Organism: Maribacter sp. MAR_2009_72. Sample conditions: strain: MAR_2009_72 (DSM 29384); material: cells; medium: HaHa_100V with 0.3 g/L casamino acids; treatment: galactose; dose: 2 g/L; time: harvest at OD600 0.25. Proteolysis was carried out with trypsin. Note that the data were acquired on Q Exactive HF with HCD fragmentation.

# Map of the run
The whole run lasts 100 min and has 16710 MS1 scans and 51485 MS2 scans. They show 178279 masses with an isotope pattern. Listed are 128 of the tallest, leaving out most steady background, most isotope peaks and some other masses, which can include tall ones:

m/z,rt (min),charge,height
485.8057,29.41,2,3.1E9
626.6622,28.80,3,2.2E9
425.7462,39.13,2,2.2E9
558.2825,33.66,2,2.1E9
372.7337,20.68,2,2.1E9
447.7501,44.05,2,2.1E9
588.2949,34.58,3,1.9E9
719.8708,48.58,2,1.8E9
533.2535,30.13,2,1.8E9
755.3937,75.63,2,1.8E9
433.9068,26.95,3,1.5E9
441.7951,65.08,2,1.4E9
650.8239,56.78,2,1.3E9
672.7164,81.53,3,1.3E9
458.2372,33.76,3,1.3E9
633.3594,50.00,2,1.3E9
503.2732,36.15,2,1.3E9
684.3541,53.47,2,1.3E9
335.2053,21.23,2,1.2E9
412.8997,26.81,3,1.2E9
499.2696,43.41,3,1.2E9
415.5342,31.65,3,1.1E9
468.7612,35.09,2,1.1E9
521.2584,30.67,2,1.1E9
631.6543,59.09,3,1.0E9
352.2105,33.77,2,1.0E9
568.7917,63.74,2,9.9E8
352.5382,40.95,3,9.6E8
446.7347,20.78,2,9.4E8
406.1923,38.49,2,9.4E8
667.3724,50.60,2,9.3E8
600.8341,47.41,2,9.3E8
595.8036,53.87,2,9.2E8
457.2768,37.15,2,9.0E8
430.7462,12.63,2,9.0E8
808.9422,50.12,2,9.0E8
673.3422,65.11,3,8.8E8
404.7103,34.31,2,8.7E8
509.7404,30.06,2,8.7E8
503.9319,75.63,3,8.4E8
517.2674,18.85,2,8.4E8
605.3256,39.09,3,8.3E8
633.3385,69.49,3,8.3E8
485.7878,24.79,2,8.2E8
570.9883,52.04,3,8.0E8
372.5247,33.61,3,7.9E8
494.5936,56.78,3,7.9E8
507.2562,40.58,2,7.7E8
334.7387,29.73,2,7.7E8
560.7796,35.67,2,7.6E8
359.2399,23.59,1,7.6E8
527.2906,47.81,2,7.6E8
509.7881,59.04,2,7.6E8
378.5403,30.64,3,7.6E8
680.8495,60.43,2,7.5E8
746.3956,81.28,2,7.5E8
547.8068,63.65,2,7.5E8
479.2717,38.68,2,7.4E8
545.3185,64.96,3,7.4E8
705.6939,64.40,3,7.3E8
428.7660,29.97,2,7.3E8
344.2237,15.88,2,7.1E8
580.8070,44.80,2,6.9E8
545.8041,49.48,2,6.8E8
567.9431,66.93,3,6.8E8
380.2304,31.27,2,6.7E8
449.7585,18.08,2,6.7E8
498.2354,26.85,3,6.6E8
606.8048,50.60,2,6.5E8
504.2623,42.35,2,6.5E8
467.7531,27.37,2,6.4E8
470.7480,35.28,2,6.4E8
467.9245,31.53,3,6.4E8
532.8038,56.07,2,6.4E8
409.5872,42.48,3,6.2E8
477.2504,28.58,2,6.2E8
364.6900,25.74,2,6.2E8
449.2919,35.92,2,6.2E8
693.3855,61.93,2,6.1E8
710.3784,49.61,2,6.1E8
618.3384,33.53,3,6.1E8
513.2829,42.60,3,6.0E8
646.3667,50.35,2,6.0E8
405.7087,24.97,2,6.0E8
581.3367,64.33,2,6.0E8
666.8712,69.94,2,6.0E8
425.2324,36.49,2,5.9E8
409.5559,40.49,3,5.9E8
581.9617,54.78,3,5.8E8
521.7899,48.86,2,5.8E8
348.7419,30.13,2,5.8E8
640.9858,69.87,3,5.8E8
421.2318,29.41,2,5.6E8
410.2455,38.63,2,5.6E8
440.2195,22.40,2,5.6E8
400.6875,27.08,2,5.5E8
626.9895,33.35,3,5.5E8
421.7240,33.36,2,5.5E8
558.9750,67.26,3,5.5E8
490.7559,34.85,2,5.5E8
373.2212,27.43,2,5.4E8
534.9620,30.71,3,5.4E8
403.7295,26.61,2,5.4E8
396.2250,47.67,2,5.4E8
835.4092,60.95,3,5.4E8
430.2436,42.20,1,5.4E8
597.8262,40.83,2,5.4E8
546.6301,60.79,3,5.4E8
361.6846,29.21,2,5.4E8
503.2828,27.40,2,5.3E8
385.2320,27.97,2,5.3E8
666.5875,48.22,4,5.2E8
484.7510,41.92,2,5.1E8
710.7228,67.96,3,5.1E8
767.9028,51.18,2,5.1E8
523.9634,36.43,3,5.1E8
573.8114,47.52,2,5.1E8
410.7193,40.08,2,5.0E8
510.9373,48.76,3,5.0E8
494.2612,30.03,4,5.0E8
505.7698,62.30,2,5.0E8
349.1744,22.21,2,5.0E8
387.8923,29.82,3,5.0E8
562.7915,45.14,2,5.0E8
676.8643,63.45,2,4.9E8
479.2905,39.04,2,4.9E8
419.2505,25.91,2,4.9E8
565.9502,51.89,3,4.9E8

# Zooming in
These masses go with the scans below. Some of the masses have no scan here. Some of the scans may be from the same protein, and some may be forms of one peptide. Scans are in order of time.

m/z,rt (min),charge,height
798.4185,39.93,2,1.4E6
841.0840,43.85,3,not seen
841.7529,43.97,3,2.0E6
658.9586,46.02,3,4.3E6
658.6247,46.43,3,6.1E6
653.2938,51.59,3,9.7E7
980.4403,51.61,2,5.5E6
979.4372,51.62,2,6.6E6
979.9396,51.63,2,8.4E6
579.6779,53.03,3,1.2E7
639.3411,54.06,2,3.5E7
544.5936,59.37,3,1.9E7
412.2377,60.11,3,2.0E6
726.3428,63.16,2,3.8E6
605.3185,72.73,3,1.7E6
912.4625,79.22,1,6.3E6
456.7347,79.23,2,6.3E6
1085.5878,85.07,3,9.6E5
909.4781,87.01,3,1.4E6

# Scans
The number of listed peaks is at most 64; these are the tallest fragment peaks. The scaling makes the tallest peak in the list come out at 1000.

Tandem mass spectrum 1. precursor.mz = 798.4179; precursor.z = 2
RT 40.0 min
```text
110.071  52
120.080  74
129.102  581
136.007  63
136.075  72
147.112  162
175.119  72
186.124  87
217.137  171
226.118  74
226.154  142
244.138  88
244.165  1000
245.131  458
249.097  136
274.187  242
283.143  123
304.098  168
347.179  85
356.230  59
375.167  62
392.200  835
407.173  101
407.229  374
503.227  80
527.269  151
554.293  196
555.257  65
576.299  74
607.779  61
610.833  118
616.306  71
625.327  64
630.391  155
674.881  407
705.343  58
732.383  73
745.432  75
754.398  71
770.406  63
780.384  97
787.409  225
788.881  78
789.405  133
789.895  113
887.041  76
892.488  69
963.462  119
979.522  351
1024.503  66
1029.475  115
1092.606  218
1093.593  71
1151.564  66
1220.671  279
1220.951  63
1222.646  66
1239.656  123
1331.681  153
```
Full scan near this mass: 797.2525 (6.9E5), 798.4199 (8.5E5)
Marked peaks: imm(F) = 120.080; y1 = 175.119; y2 = 274.187; a3 = 347.179; b3 = 375.167; b5 = 503.227; y11^2 = 610.833; b6 = 616.306; y5 = 630.391; y12^2 = 674.881; y13^2 = 732.383; y6 = 745.432; p-17^2 = 789.405; y7 = 892.488; y8 = 979.522; y9 = 1092.606; y11 = 1220.671
Putative peptide: MDKGALSFDKVEVR as its M+1 isotope
Match confidence: 99%

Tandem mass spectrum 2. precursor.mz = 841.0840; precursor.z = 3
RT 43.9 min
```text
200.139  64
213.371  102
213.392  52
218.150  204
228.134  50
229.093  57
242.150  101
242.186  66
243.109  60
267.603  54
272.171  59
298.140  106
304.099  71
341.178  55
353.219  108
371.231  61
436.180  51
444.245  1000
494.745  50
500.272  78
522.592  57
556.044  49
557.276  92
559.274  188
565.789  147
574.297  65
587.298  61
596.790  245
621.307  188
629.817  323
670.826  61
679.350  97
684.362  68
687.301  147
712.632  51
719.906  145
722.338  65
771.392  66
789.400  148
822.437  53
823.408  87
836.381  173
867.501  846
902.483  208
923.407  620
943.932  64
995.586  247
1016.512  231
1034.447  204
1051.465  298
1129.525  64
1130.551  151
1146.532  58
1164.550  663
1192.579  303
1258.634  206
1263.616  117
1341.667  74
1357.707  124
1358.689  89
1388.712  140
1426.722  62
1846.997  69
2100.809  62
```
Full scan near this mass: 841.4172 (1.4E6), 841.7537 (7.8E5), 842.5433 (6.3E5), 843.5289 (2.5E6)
Marked peaks: y2-18 = 200.139; y2 = 218.150; int LN = 228.134; int NN = 229.093; int LQ = 242.150; b2 = 242.186; int NQ = 243.109; int PEA = 298.140; b3-18 = 353.219; b3 = 371.231; y4 = 444.245; b4 = 500.272; b10-17^2 = 557.276; y5 = 559.274; b10^2 = 565.789; b5 = 587.298; b11-17^2 = 621.307; b11^2 = 629.817; b12-17^2 = 670.826; b12^2 = 679.350; y6 = 722.338; b7-18 = 771.392; b7 = 789.400; y7 = 836.381; b8 = 902.483; y8 = 923.407; b9 = 1016.512; y9-17 = 1034.447; y9 = 1051.465; b10 = 1130.551; y10-18 = 1146.532; y10 = 1164.550; b11 = 1258.634; y11 = 1263.616; b12 = 1357.707
Putative peptide: KLEESTTLNNQVLQSNYDPEAK
Match confidence: 99%

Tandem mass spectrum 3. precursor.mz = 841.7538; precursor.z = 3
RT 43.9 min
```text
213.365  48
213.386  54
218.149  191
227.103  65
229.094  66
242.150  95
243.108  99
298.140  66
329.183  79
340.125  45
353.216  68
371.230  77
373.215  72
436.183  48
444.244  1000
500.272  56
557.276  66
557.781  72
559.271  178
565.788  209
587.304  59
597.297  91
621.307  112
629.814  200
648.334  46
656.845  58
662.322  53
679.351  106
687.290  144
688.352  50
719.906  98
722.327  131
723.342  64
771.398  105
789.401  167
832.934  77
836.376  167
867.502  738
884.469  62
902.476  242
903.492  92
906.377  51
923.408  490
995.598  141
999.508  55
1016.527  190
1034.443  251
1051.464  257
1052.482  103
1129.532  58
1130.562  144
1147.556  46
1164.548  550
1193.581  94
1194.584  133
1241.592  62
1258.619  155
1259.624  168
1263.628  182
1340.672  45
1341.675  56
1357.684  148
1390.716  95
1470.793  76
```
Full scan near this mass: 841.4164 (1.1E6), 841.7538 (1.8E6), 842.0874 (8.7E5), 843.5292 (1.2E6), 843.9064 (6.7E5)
Marked peaks: y2 = 218.149; int PE = 227.103; int NN = 229.094; int LQ = 242.150; int NQ = 243.108; int PEA = 298.140; y3-18 = 329.183; b3-18 = 353.216; b3 = 371.230; y4 = 444.244; b4 = 500.272; b10-17^2 = 557.276; b10-17^2 13C = 557.781; y5 = 559.271; b10^2 = 565.788; b5 = 587.304; b11-17^2 = 621.307; b11^2 = 629.814; b12^2 = 679.351; b6 = 688.352; y6 = 722.327; b7-18 = 771.398; b7 = 789.401; y7 = 836.376; b8-18 = 884.469; b8 = 902.476; y8-17 = 906.377; y8 = 923.408; b9-17 = 999.508; b9 = 1016.527; y9-17 = 1034.443; y9 = 1051.464; b10 = 1130.562; y10 = 1164.548; b11-17 = 1241.592; b11 = 1258.619; b11 13C = 1259.624; y11 = 1263.628; b12-17 = 1340.672; b12-17 13C = 1341.675; b12 = 1357.684; b13 = 1470.793
Putative peptide: KLEESTTLNNQVLQSNYDPEAK as its M+2 isotope
Match confidence: 99%

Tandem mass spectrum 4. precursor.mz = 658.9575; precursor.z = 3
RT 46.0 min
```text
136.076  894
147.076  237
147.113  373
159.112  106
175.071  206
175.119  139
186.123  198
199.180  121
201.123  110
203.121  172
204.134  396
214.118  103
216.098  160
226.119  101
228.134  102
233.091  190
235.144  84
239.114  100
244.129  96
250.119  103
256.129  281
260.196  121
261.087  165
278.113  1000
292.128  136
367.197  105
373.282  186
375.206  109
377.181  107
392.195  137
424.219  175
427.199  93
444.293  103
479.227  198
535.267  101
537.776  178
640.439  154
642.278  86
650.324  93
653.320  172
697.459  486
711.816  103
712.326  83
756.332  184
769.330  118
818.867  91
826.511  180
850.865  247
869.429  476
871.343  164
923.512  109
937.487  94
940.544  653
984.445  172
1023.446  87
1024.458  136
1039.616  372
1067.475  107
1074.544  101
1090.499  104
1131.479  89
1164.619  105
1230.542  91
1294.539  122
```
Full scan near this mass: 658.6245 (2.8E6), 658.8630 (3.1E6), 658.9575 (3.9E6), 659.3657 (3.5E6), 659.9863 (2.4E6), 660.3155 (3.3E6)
Marked peaks: imm(Y) = 136.076; a2 = 147.076; y1 = 147.113; b2 = 175.071; y2-18 = 186.123; y2 = 204.134; b3-18 = 256.129; y4 = 392.195; y5 = 479.227; y12^2 = 711.816; y7 = 756.332; y13^2 = 769.330; y14-64^2 = 818.867; y14^2 = 850.865; y9 = 984.445; y10-64 = 1067.475; y10 = 1131.479; y11-64 = 1230.542; y11 = 1294.539
Putative peptide: SSVYDKYM(ox)LDNYSGMGK as its M+1 isotope
Match confidence: 99%

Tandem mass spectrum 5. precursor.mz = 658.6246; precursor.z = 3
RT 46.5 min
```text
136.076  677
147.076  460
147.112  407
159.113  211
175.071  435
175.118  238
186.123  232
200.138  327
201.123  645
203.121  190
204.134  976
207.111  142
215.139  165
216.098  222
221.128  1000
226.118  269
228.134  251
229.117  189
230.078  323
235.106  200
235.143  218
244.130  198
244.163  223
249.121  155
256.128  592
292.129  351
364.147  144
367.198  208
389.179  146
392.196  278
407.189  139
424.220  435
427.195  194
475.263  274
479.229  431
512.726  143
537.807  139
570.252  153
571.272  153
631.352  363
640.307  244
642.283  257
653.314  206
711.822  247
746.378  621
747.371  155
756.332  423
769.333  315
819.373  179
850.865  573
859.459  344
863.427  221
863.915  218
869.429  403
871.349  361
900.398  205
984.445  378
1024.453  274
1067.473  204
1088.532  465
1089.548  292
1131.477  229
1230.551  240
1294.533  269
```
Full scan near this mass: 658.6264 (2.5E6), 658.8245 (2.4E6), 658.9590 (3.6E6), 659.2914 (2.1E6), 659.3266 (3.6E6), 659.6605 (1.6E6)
Marked peaks: imm(Y) = 136.076; a2 = 147.076; y1 = 147.112; b2 = 175.071; y2-18 = 186.123; y2 = 204.134; b3-18 = 256.128; y4 = 392.196; int YDK = 407.189; y5 = 479.229; int YDKY = 570.252; y6 = 642.283; y12^2 = 711.822; y7 = 756.332; y13^2 = 769.333; y14^2 = 850.865; y15^2 = 900.398; y9 = 984.445; y10-64 = 1067.473; y10 = 1131.477; y11 = 1294.533
Putative peptide: SSVYDKYM(ox)LDNYSGMGK
Match confidence: 99%

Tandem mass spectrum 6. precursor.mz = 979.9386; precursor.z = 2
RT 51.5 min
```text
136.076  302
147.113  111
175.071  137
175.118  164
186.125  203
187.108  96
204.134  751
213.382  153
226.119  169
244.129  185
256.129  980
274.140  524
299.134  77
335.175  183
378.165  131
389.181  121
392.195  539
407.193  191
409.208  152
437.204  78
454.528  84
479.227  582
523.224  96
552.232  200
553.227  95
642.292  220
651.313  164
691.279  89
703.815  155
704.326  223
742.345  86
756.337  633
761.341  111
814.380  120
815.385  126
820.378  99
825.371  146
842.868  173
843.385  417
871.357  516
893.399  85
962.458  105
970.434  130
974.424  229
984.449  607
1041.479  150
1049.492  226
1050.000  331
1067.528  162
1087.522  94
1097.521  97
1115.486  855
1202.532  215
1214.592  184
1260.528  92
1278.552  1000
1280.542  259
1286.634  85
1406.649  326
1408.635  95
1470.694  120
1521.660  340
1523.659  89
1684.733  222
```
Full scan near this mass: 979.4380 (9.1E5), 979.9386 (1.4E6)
Marked peaks: imm(Y) = 136.076; y1 = 147.113; b2 = 175.071; y2-18 = 186.125; y2-17 = 187.108; y2 = 204.134; int DK = 244.129; b3-18 = 256.129; b3 = 274.140; y3 = 335.175; int VYD = 378.165; y4 = 392.195; int YDK = 407.193; a4 = 409.208; b4 = 437.204; y5 = 479.227; int YMLD = 523.224; b5 = 552.232; y6 = 642.292; y12^2 = 703.815; y7 = 756.337; y13^2 = 761.341; b7-18 = 825.371; y14^2 = 842.868; b7 = 843.385; y8 = 871.357; p-18^2 = 970.434; b8 = 974.424; y9 = 984.449; b9 = 1087.522; y10 = 1115.486; b10 = 1202.532; y11-18 = 1260.528; y11 = 1278.552; y12 = 1406.649; y13 = 1521.660; y14 = 1684.733
Putative peptide: SSVYDKYMLDNYSGMGK as its M+1 isotope
Match confidence: 99%

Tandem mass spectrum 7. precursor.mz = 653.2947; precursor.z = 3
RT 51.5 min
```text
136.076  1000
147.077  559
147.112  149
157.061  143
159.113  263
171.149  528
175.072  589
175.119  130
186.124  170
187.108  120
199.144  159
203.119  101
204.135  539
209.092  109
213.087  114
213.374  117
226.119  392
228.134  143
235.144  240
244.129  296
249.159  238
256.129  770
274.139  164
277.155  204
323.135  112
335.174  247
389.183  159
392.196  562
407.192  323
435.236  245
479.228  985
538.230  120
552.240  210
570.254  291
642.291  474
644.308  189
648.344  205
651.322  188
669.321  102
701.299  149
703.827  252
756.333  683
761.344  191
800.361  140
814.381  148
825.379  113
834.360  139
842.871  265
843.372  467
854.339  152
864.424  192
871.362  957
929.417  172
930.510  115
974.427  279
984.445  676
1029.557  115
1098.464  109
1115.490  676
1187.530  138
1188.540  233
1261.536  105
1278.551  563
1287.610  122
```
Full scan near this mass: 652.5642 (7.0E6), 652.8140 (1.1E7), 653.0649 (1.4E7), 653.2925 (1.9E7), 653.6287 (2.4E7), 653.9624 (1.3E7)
Compared with scan 5, this peptide measures about 15.99 Da lighter. Shared peaks include scan 5's b2, y1, y2, y4, y5, y6, y7 and y9. Moved by the same mass, divided by the ion's charge: that scan's y10 to 1115.490, y11 to 1278.551, y12^2 to 703.827, y13^2 to 761.344, y14^2 to 842.871.
Marked peaks: imm(Y) = 136.076; a2 = 147.077; y1 = 147.112; b2-18 = 157.061; b2 = 175.072; y2-18 = 186.124; y2-17 = 187.108; y2 = 204.135; int DK = 244.129; b3-18 = 256.129; b3 = 274.139; y3 = 335.174; y4 = 392.196; int YDK = 407.192; y5 = 479.228; int DKYM = 538.230; int YDKY = 570.254; y6 = 642.291; y12^2 = 703.827; y7 = 756.333; y13^2 = 761.344; b7-18 = 825.379; y14-17^2 = 834.360; y14^2 = 842.871; y14^2 13C = 843.372; y8-17 = 854.339; y8 = 871.362; b8 = 974.427; y9 = 984.445; y10-17 = 1098.464; y10 = 1115.490; y11-17 = 1261.536; y11 = 1278.551
Putative peptide: SSVYDKYMLDNYSGMGK
Match confidence: 99%

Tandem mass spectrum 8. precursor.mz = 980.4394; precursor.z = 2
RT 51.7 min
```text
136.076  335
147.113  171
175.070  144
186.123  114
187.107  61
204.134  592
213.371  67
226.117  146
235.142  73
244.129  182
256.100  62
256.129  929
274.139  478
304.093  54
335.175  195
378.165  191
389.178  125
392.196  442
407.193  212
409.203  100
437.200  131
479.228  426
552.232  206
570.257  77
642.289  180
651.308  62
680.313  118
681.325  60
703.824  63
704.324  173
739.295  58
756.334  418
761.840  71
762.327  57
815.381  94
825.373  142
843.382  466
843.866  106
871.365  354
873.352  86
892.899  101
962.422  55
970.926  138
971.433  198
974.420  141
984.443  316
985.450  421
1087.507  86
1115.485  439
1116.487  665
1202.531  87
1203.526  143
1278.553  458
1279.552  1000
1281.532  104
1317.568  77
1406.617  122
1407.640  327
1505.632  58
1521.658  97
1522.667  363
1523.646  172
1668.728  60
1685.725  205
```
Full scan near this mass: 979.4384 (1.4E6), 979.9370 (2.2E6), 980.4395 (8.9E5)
Marked peaks: imm(Y) = 136.076; y1 = 147.113; b2 = 175.070; y2-18 = 186.123; y2-17 = 187.107; y2 = 204.134; int DK = 244.129; b3-18 = 256.129; b3 = 274.139; y3 = 335.175; int VYD = 378.165; y4 = 392.196; int YDK = 407.193; b4 = 437.200; y5 = 479.228; b5 = 552.232; int YDKY = 570.257; y6 = 642.289; b6 = 680.313; y12^2 = 703.824; y12^2 13C = 704.324; y7-17 = 739.295; y7 = 756.334; b7-18 = 825.373; b7 = 843.382; y8 = 871.365; p-17^2 = 970.926; p-17^2 13C = 971.433; b8 = 974.420; y9 = 984.443; y9 13C = 985.450; b9 = 1087.507; y10 = 1115.485; y10 13C = 1116.487; b10 = 1202.531; b10 13C = 1203.526; y11 = 1278.553; y11 13C = 1279.552; y12 = 1406.617; y13 = 1521.658; y13 13C = 1522.667
Putative peptide: SSVYDKYMLDNYSGMGK as its M+2 isotope
Match confidence: 99%

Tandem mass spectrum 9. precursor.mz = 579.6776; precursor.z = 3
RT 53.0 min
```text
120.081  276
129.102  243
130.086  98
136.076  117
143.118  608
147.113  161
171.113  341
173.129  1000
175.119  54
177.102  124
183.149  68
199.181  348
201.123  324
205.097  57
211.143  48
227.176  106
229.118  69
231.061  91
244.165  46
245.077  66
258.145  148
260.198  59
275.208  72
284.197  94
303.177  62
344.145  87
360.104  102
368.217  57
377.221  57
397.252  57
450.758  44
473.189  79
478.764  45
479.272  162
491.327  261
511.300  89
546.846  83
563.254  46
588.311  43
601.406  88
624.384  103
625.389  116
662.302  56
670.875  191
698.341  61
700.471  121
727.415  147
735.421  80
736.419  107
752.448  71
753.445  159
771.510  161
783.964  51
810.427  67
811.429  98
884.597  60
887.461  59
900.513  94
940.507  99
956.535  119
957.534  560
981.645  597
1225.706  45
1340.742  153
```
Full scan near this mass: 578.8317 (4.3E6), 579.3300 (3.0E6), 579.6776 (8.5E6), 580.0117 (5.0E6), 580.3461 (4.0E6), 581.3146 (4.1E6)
Marked peaks: y1-18 = 129.102; y1-17 = 130.086; a2 = 143.118; y1 = 147.113; b2 = 171.113; y2 = 275.208; b3 = 284.197; int IDD = 344.145; int DDE = 360.104; int IDDE = 473.189; y9^2 = 491.327; y10-18^2 = 546.846; y5 = 601.406; y12^2 = 670.875; y6 = 700.471; y13^2 = 727.415; y7 = 771.510; y14^2 = 783.964; y8 = 884.597; y9 = 981.645; y11 = 1225.706; y12 = 1340.742
Putative peptide: AVIIDDEPLAVNVIKK
Match confidence: 99%

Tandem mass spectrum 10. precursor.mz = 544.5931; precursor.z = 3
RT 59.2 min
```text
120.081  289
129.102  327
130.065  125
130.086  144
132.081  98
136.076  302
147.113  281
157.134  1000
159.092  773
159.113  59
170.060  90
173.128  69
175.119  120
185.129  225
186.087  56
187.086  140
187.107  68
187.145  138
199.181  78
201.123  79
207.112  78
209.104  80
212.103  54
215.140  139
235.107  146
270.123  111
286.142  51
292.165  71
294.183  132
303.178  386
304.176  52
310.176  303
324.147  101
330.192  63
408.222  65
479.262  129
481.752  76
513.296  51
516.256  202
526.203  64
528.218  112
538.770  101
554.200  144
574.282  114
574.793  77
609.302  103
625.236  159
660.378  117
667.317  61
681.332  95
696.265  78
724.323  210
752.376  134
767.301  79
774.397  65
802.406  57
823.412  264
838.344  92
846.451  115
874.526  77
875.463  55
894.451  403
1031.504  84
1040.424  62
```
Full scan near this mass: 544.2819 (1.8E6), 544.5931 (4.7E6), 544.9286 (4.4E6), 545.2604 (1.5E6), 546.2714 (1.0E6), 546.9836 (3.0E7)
Marked peaks: imm(F) = 120.081; y1-18 = 129.102; y1-17 = 130.086; y1 = 147.113; a2 = 157.134; imm(W) = 159.092; b2 = 185.129; int AN = 186.087; int HA = 209.104; y2 = 294.183; int WH = 324.147; y3 = 408.222; y4 = 479.262; y10^2 = 516.256; int DDWH = 554.200; y11^2 = 609.302; y6 = 681.332; y13^2 = 724.323; y7 = 752.376; y8 = 823.412; y9 = 894.451; y10 = 1031.504
Putative peptide: ALDDWHAAAAMANFK
Match confidence: 99%

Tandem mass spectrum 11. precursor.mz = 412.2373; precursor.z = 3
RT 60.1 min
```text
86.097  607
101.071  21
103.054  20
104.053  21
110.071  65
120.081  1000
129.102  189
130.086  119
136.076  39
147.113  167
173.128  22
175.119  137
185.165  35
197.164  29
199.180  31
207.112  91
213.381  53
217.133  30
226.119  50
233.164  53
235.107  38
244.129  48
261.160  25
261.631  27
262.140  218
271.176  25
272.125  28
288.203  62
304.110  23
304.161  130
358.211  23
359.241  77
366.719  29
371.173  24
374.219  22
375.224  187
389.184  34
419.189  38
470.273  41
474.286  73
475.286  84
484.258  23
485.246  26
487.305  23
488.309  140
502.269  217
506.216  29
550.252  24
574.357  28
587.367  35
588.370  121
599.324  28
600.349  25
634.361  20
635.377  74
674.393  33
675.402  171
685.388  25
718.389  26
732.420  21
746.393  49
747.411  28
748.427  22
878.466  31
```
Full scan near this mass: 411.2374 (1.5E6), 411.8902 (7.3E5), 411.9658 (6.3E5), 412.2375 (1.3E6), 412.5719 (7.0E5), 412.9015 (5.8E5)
Marked peaks: imm(L/I) = 86.097; imm(M) = 104.053; imm(F) = 120.081; y1-18 = 129.102; y1-17 = 130.086; y1 = 147.113; int FI-28 = 233.164; y2-18 = 244.129; int FI = 261.160; y2 = 262.140; int LPF = 358.211; y6^2 = 366.719; b3-18 = 371.173; y3 = 375.224; b3 = 389.184; b4-18 = 484.258; b4-17 = 485.246; y4 = 488.309; b4 = 502.269; b5 = 599.324; y5 = 635.377; b6 = 746.393
Putative peptide: KMELPFILDK as its M+1 isotope
Match confidence: 99%

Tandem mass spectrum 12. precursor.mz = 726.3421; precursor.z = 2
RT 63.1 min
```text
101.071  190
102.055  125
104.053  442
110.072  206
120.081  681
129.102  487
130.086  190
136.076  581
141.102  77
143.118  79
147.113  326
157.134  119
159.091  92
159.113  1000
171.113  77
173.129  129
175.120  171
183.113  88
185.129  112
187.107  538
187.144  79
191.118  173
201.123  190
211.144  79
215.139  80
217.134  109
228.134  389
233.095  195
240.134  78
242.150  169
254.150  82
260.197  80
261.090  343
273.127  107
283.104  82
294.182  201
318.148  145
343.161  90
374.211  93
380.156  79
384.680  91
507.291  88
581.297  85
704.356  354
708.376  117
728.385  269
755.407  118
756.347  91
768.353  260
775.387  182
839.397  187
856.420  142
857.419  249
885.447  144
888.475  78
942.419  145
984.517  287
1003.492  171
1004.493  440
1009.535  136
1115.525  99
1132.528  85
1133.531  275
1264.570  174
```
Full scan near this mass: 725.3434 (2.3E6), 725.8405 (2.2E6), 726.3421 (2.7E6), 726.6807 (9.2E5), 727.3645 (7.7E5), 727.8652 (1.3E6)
Marked peaks: imm(E) = 102.055; imm(M) = 104.053; imm(F) = 120.081; y1-18 = 129.102; y1-17 = 130.086; imm(Y) = 136.076; y1 = 147.113; a2 = 159.113; b2 = 187.107; y2 = 294.182; b3 = 318.148; y4 = 507.291; y7-17 = 839.397; y7 = 856.420; y7 13C = 857.419; y8 = 1003.492; y8 13C = 1004.493; y9 = 1132.528; y9 13C = 1133.531
Putative peptide: SVMEFEGYNVFK as its M+2 isotope
Match confidence: 99%

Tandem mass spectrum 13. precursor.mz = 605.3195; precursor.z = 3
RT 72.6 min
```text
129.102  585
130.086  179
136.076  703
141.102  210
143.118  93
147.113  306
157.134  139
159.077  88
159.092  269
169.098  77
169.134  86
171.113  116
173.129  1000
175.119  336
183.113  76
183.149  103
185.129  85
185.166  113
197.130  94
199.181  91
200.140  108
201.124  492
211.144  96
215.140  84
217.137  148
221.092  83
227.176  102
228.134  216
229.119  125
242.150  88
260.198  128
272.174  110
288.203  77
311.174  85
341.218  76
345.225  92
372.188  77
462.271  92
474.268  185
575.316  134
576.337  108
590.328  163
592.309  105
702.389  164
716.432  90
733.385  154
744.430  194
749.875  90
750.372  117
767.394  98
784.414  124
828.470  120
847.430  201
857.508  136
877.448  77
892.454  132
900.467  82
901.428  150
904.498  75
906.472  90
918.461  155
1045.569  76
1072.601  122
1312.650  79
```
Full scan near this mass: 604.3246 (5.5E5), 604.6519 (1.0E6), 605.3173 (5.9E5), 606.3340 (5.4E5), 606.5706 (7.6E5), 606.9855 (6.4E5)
Marked peaks: y1-18 = 129.102; y1-17 = 130.086; y1 = 147.113; imm(W) = 159.092; a2 = 173.129; b2-18 = 183.113; b2 = 201.124; y2 = 260.198; y10^2 = 592.309; y12^2 = 749.875; y12^2 13C = 750.372; y14-17^2 = 847.430; p^2 = 906.472; y11 = 1312.650
Putative peptide: TVLWEGTDHWDVLLK as its M+2 isotope
Match confidence: 90%

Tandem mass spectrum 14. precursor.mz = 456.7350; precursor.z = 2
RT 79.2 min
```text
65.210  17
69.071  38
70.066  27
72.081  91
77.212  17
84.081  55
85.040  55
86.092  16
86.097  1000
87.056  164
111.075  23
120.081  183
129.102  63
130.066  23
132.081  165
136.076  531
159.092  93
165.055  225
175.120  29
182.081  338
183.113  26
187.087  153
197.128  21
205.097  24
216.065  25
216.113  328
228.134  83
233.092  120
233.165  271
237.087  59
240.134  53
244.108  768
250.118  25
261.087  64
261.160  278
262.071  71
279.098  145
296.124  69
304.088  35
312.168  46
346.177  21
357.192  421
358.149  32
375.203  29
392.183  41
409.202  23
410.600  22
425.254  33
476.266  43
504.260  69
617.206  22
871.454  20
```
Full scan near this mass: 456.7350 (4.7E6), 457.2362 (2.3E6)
Marked peaks: imm(L/I) = 86.097; imm(N) = 87.056; imm(F) = 120.081; imm(Y) = 136.076; imm(W) = 159.092; y1 = 182.081; a2 = 216.113; int IN = 228.134; int IF-28 = 233.165; b2 = 244.108; int IF = 261.160; y2-17 = 279.098; y2 = 296.124; b3 = 357.192; int FIN = 375.203; y3-17 = 392.183; a4 = 476.266; b4 = 504.260
Putative peptide: GWIFINY
Match confidence: 99%

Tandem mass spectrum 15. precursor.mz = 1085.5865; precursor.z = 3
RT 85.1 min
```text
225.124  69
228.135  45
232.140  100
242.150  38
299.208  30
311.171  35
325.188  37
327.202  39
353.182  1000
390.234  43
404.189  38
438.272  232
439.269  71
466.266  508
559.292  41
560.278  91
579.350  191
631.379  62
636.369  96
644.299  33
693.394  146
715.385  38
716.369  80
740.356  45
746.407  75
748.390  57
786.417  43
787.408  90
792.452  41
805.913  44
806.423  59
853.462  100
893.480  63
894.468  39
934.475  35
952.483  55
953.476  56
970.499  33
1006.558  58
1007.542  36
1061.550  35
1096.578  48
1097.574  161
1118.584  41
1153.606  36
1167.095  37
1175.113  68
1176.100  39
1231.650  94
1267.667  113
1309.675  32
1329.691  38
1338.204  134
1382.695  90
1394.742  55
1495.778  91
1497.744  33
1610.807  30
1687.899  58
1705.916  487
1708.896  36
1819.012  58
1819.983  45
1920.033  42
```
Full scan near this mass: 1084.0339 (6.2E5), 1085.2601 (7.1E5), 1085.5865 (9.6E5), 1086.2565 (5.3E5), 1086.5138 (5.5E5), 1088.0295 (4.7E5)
Marked peaks: none
Putative peptide: none found

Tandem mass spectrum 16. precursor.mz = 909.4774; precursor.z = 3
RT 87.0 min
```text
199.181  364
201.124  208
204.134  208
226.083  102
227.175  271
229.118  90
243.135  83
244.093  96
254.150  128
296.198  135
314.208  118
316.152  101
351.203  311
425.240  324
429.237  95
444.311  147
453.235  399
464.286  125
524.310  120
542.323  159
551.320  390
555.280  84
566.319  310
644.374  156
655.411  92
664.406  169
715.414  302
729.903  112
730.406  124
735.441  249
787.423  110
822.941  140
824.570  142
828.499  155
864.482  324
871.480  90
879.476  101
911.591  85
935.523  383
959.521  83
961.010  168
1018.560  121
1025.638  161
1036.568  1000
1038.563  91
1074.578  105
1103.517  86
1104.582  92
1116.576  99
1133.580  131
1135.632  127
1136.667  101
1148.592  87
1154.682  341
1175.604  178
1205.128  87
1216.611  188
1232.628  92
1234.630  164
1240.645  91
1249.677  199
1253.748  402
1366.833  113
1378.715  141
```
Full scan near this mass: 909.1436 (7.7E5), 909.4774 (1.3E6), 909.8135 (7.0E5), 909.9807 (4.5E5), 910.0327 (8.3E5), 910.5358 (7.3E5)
Marked peaks: none
Putative peptide: no peptide assigned

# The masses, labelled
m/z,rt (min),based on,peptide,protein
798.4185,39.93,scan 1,MDKGALSFDKVEVR as its M+1 isotope,-
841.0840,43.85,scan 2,KLEESTTLNNQVLQSNYDPEAK,-
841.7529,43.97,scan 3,KLEESTTLNNQVLQSNYDPEAK as its M+2 isotope,-
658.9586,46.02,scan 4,SSVYDKYM(ox)LDNYSGMGK as its M+1 isotope,-
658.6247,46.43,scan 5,SSVYDKYM(ox)LDNYSGMGK,-
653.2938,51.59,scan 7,SSVYDKYMLDNYSGMGK,-
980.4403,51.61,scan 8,SSVYDKYMLDNYSGMGK as its M+2 isotope,-
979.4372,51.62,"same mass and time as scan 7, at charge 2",SSVYDKYMLDNYSGMGK,-
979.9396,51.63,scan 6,SSVYDKYMLDNYSGMGK as its M+1 isotope,-
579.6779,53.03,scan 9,AVIIDDEPLAVNVIKK,-
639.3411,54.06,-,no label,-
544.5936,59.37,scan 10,ALDDWHAAAAMANFK,-
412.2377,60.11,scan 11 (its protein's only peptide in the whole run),KMELPFILDK as its M+1 isotope,PepSY-associated TM region (A0A1H4JW37) (rests on one peptide)
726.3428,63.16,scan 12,SVMEFEGYNVFK as its M+2 isotope,-
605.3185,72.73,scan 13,TVLWEGTDHWDVLLK as its M+2 isotope,-
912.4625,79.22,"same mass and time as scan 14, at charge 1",GWIFINY,Gliding motility-associated C-terminal domain-containing protein (A0A1H4UNN7)
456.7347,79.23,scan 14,GWIFINY,Gliding motility-associated C-terminal domain-containing protein (A0A1H4UNN7)
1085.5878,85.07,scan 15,no label,-
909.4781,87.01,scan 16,no label,-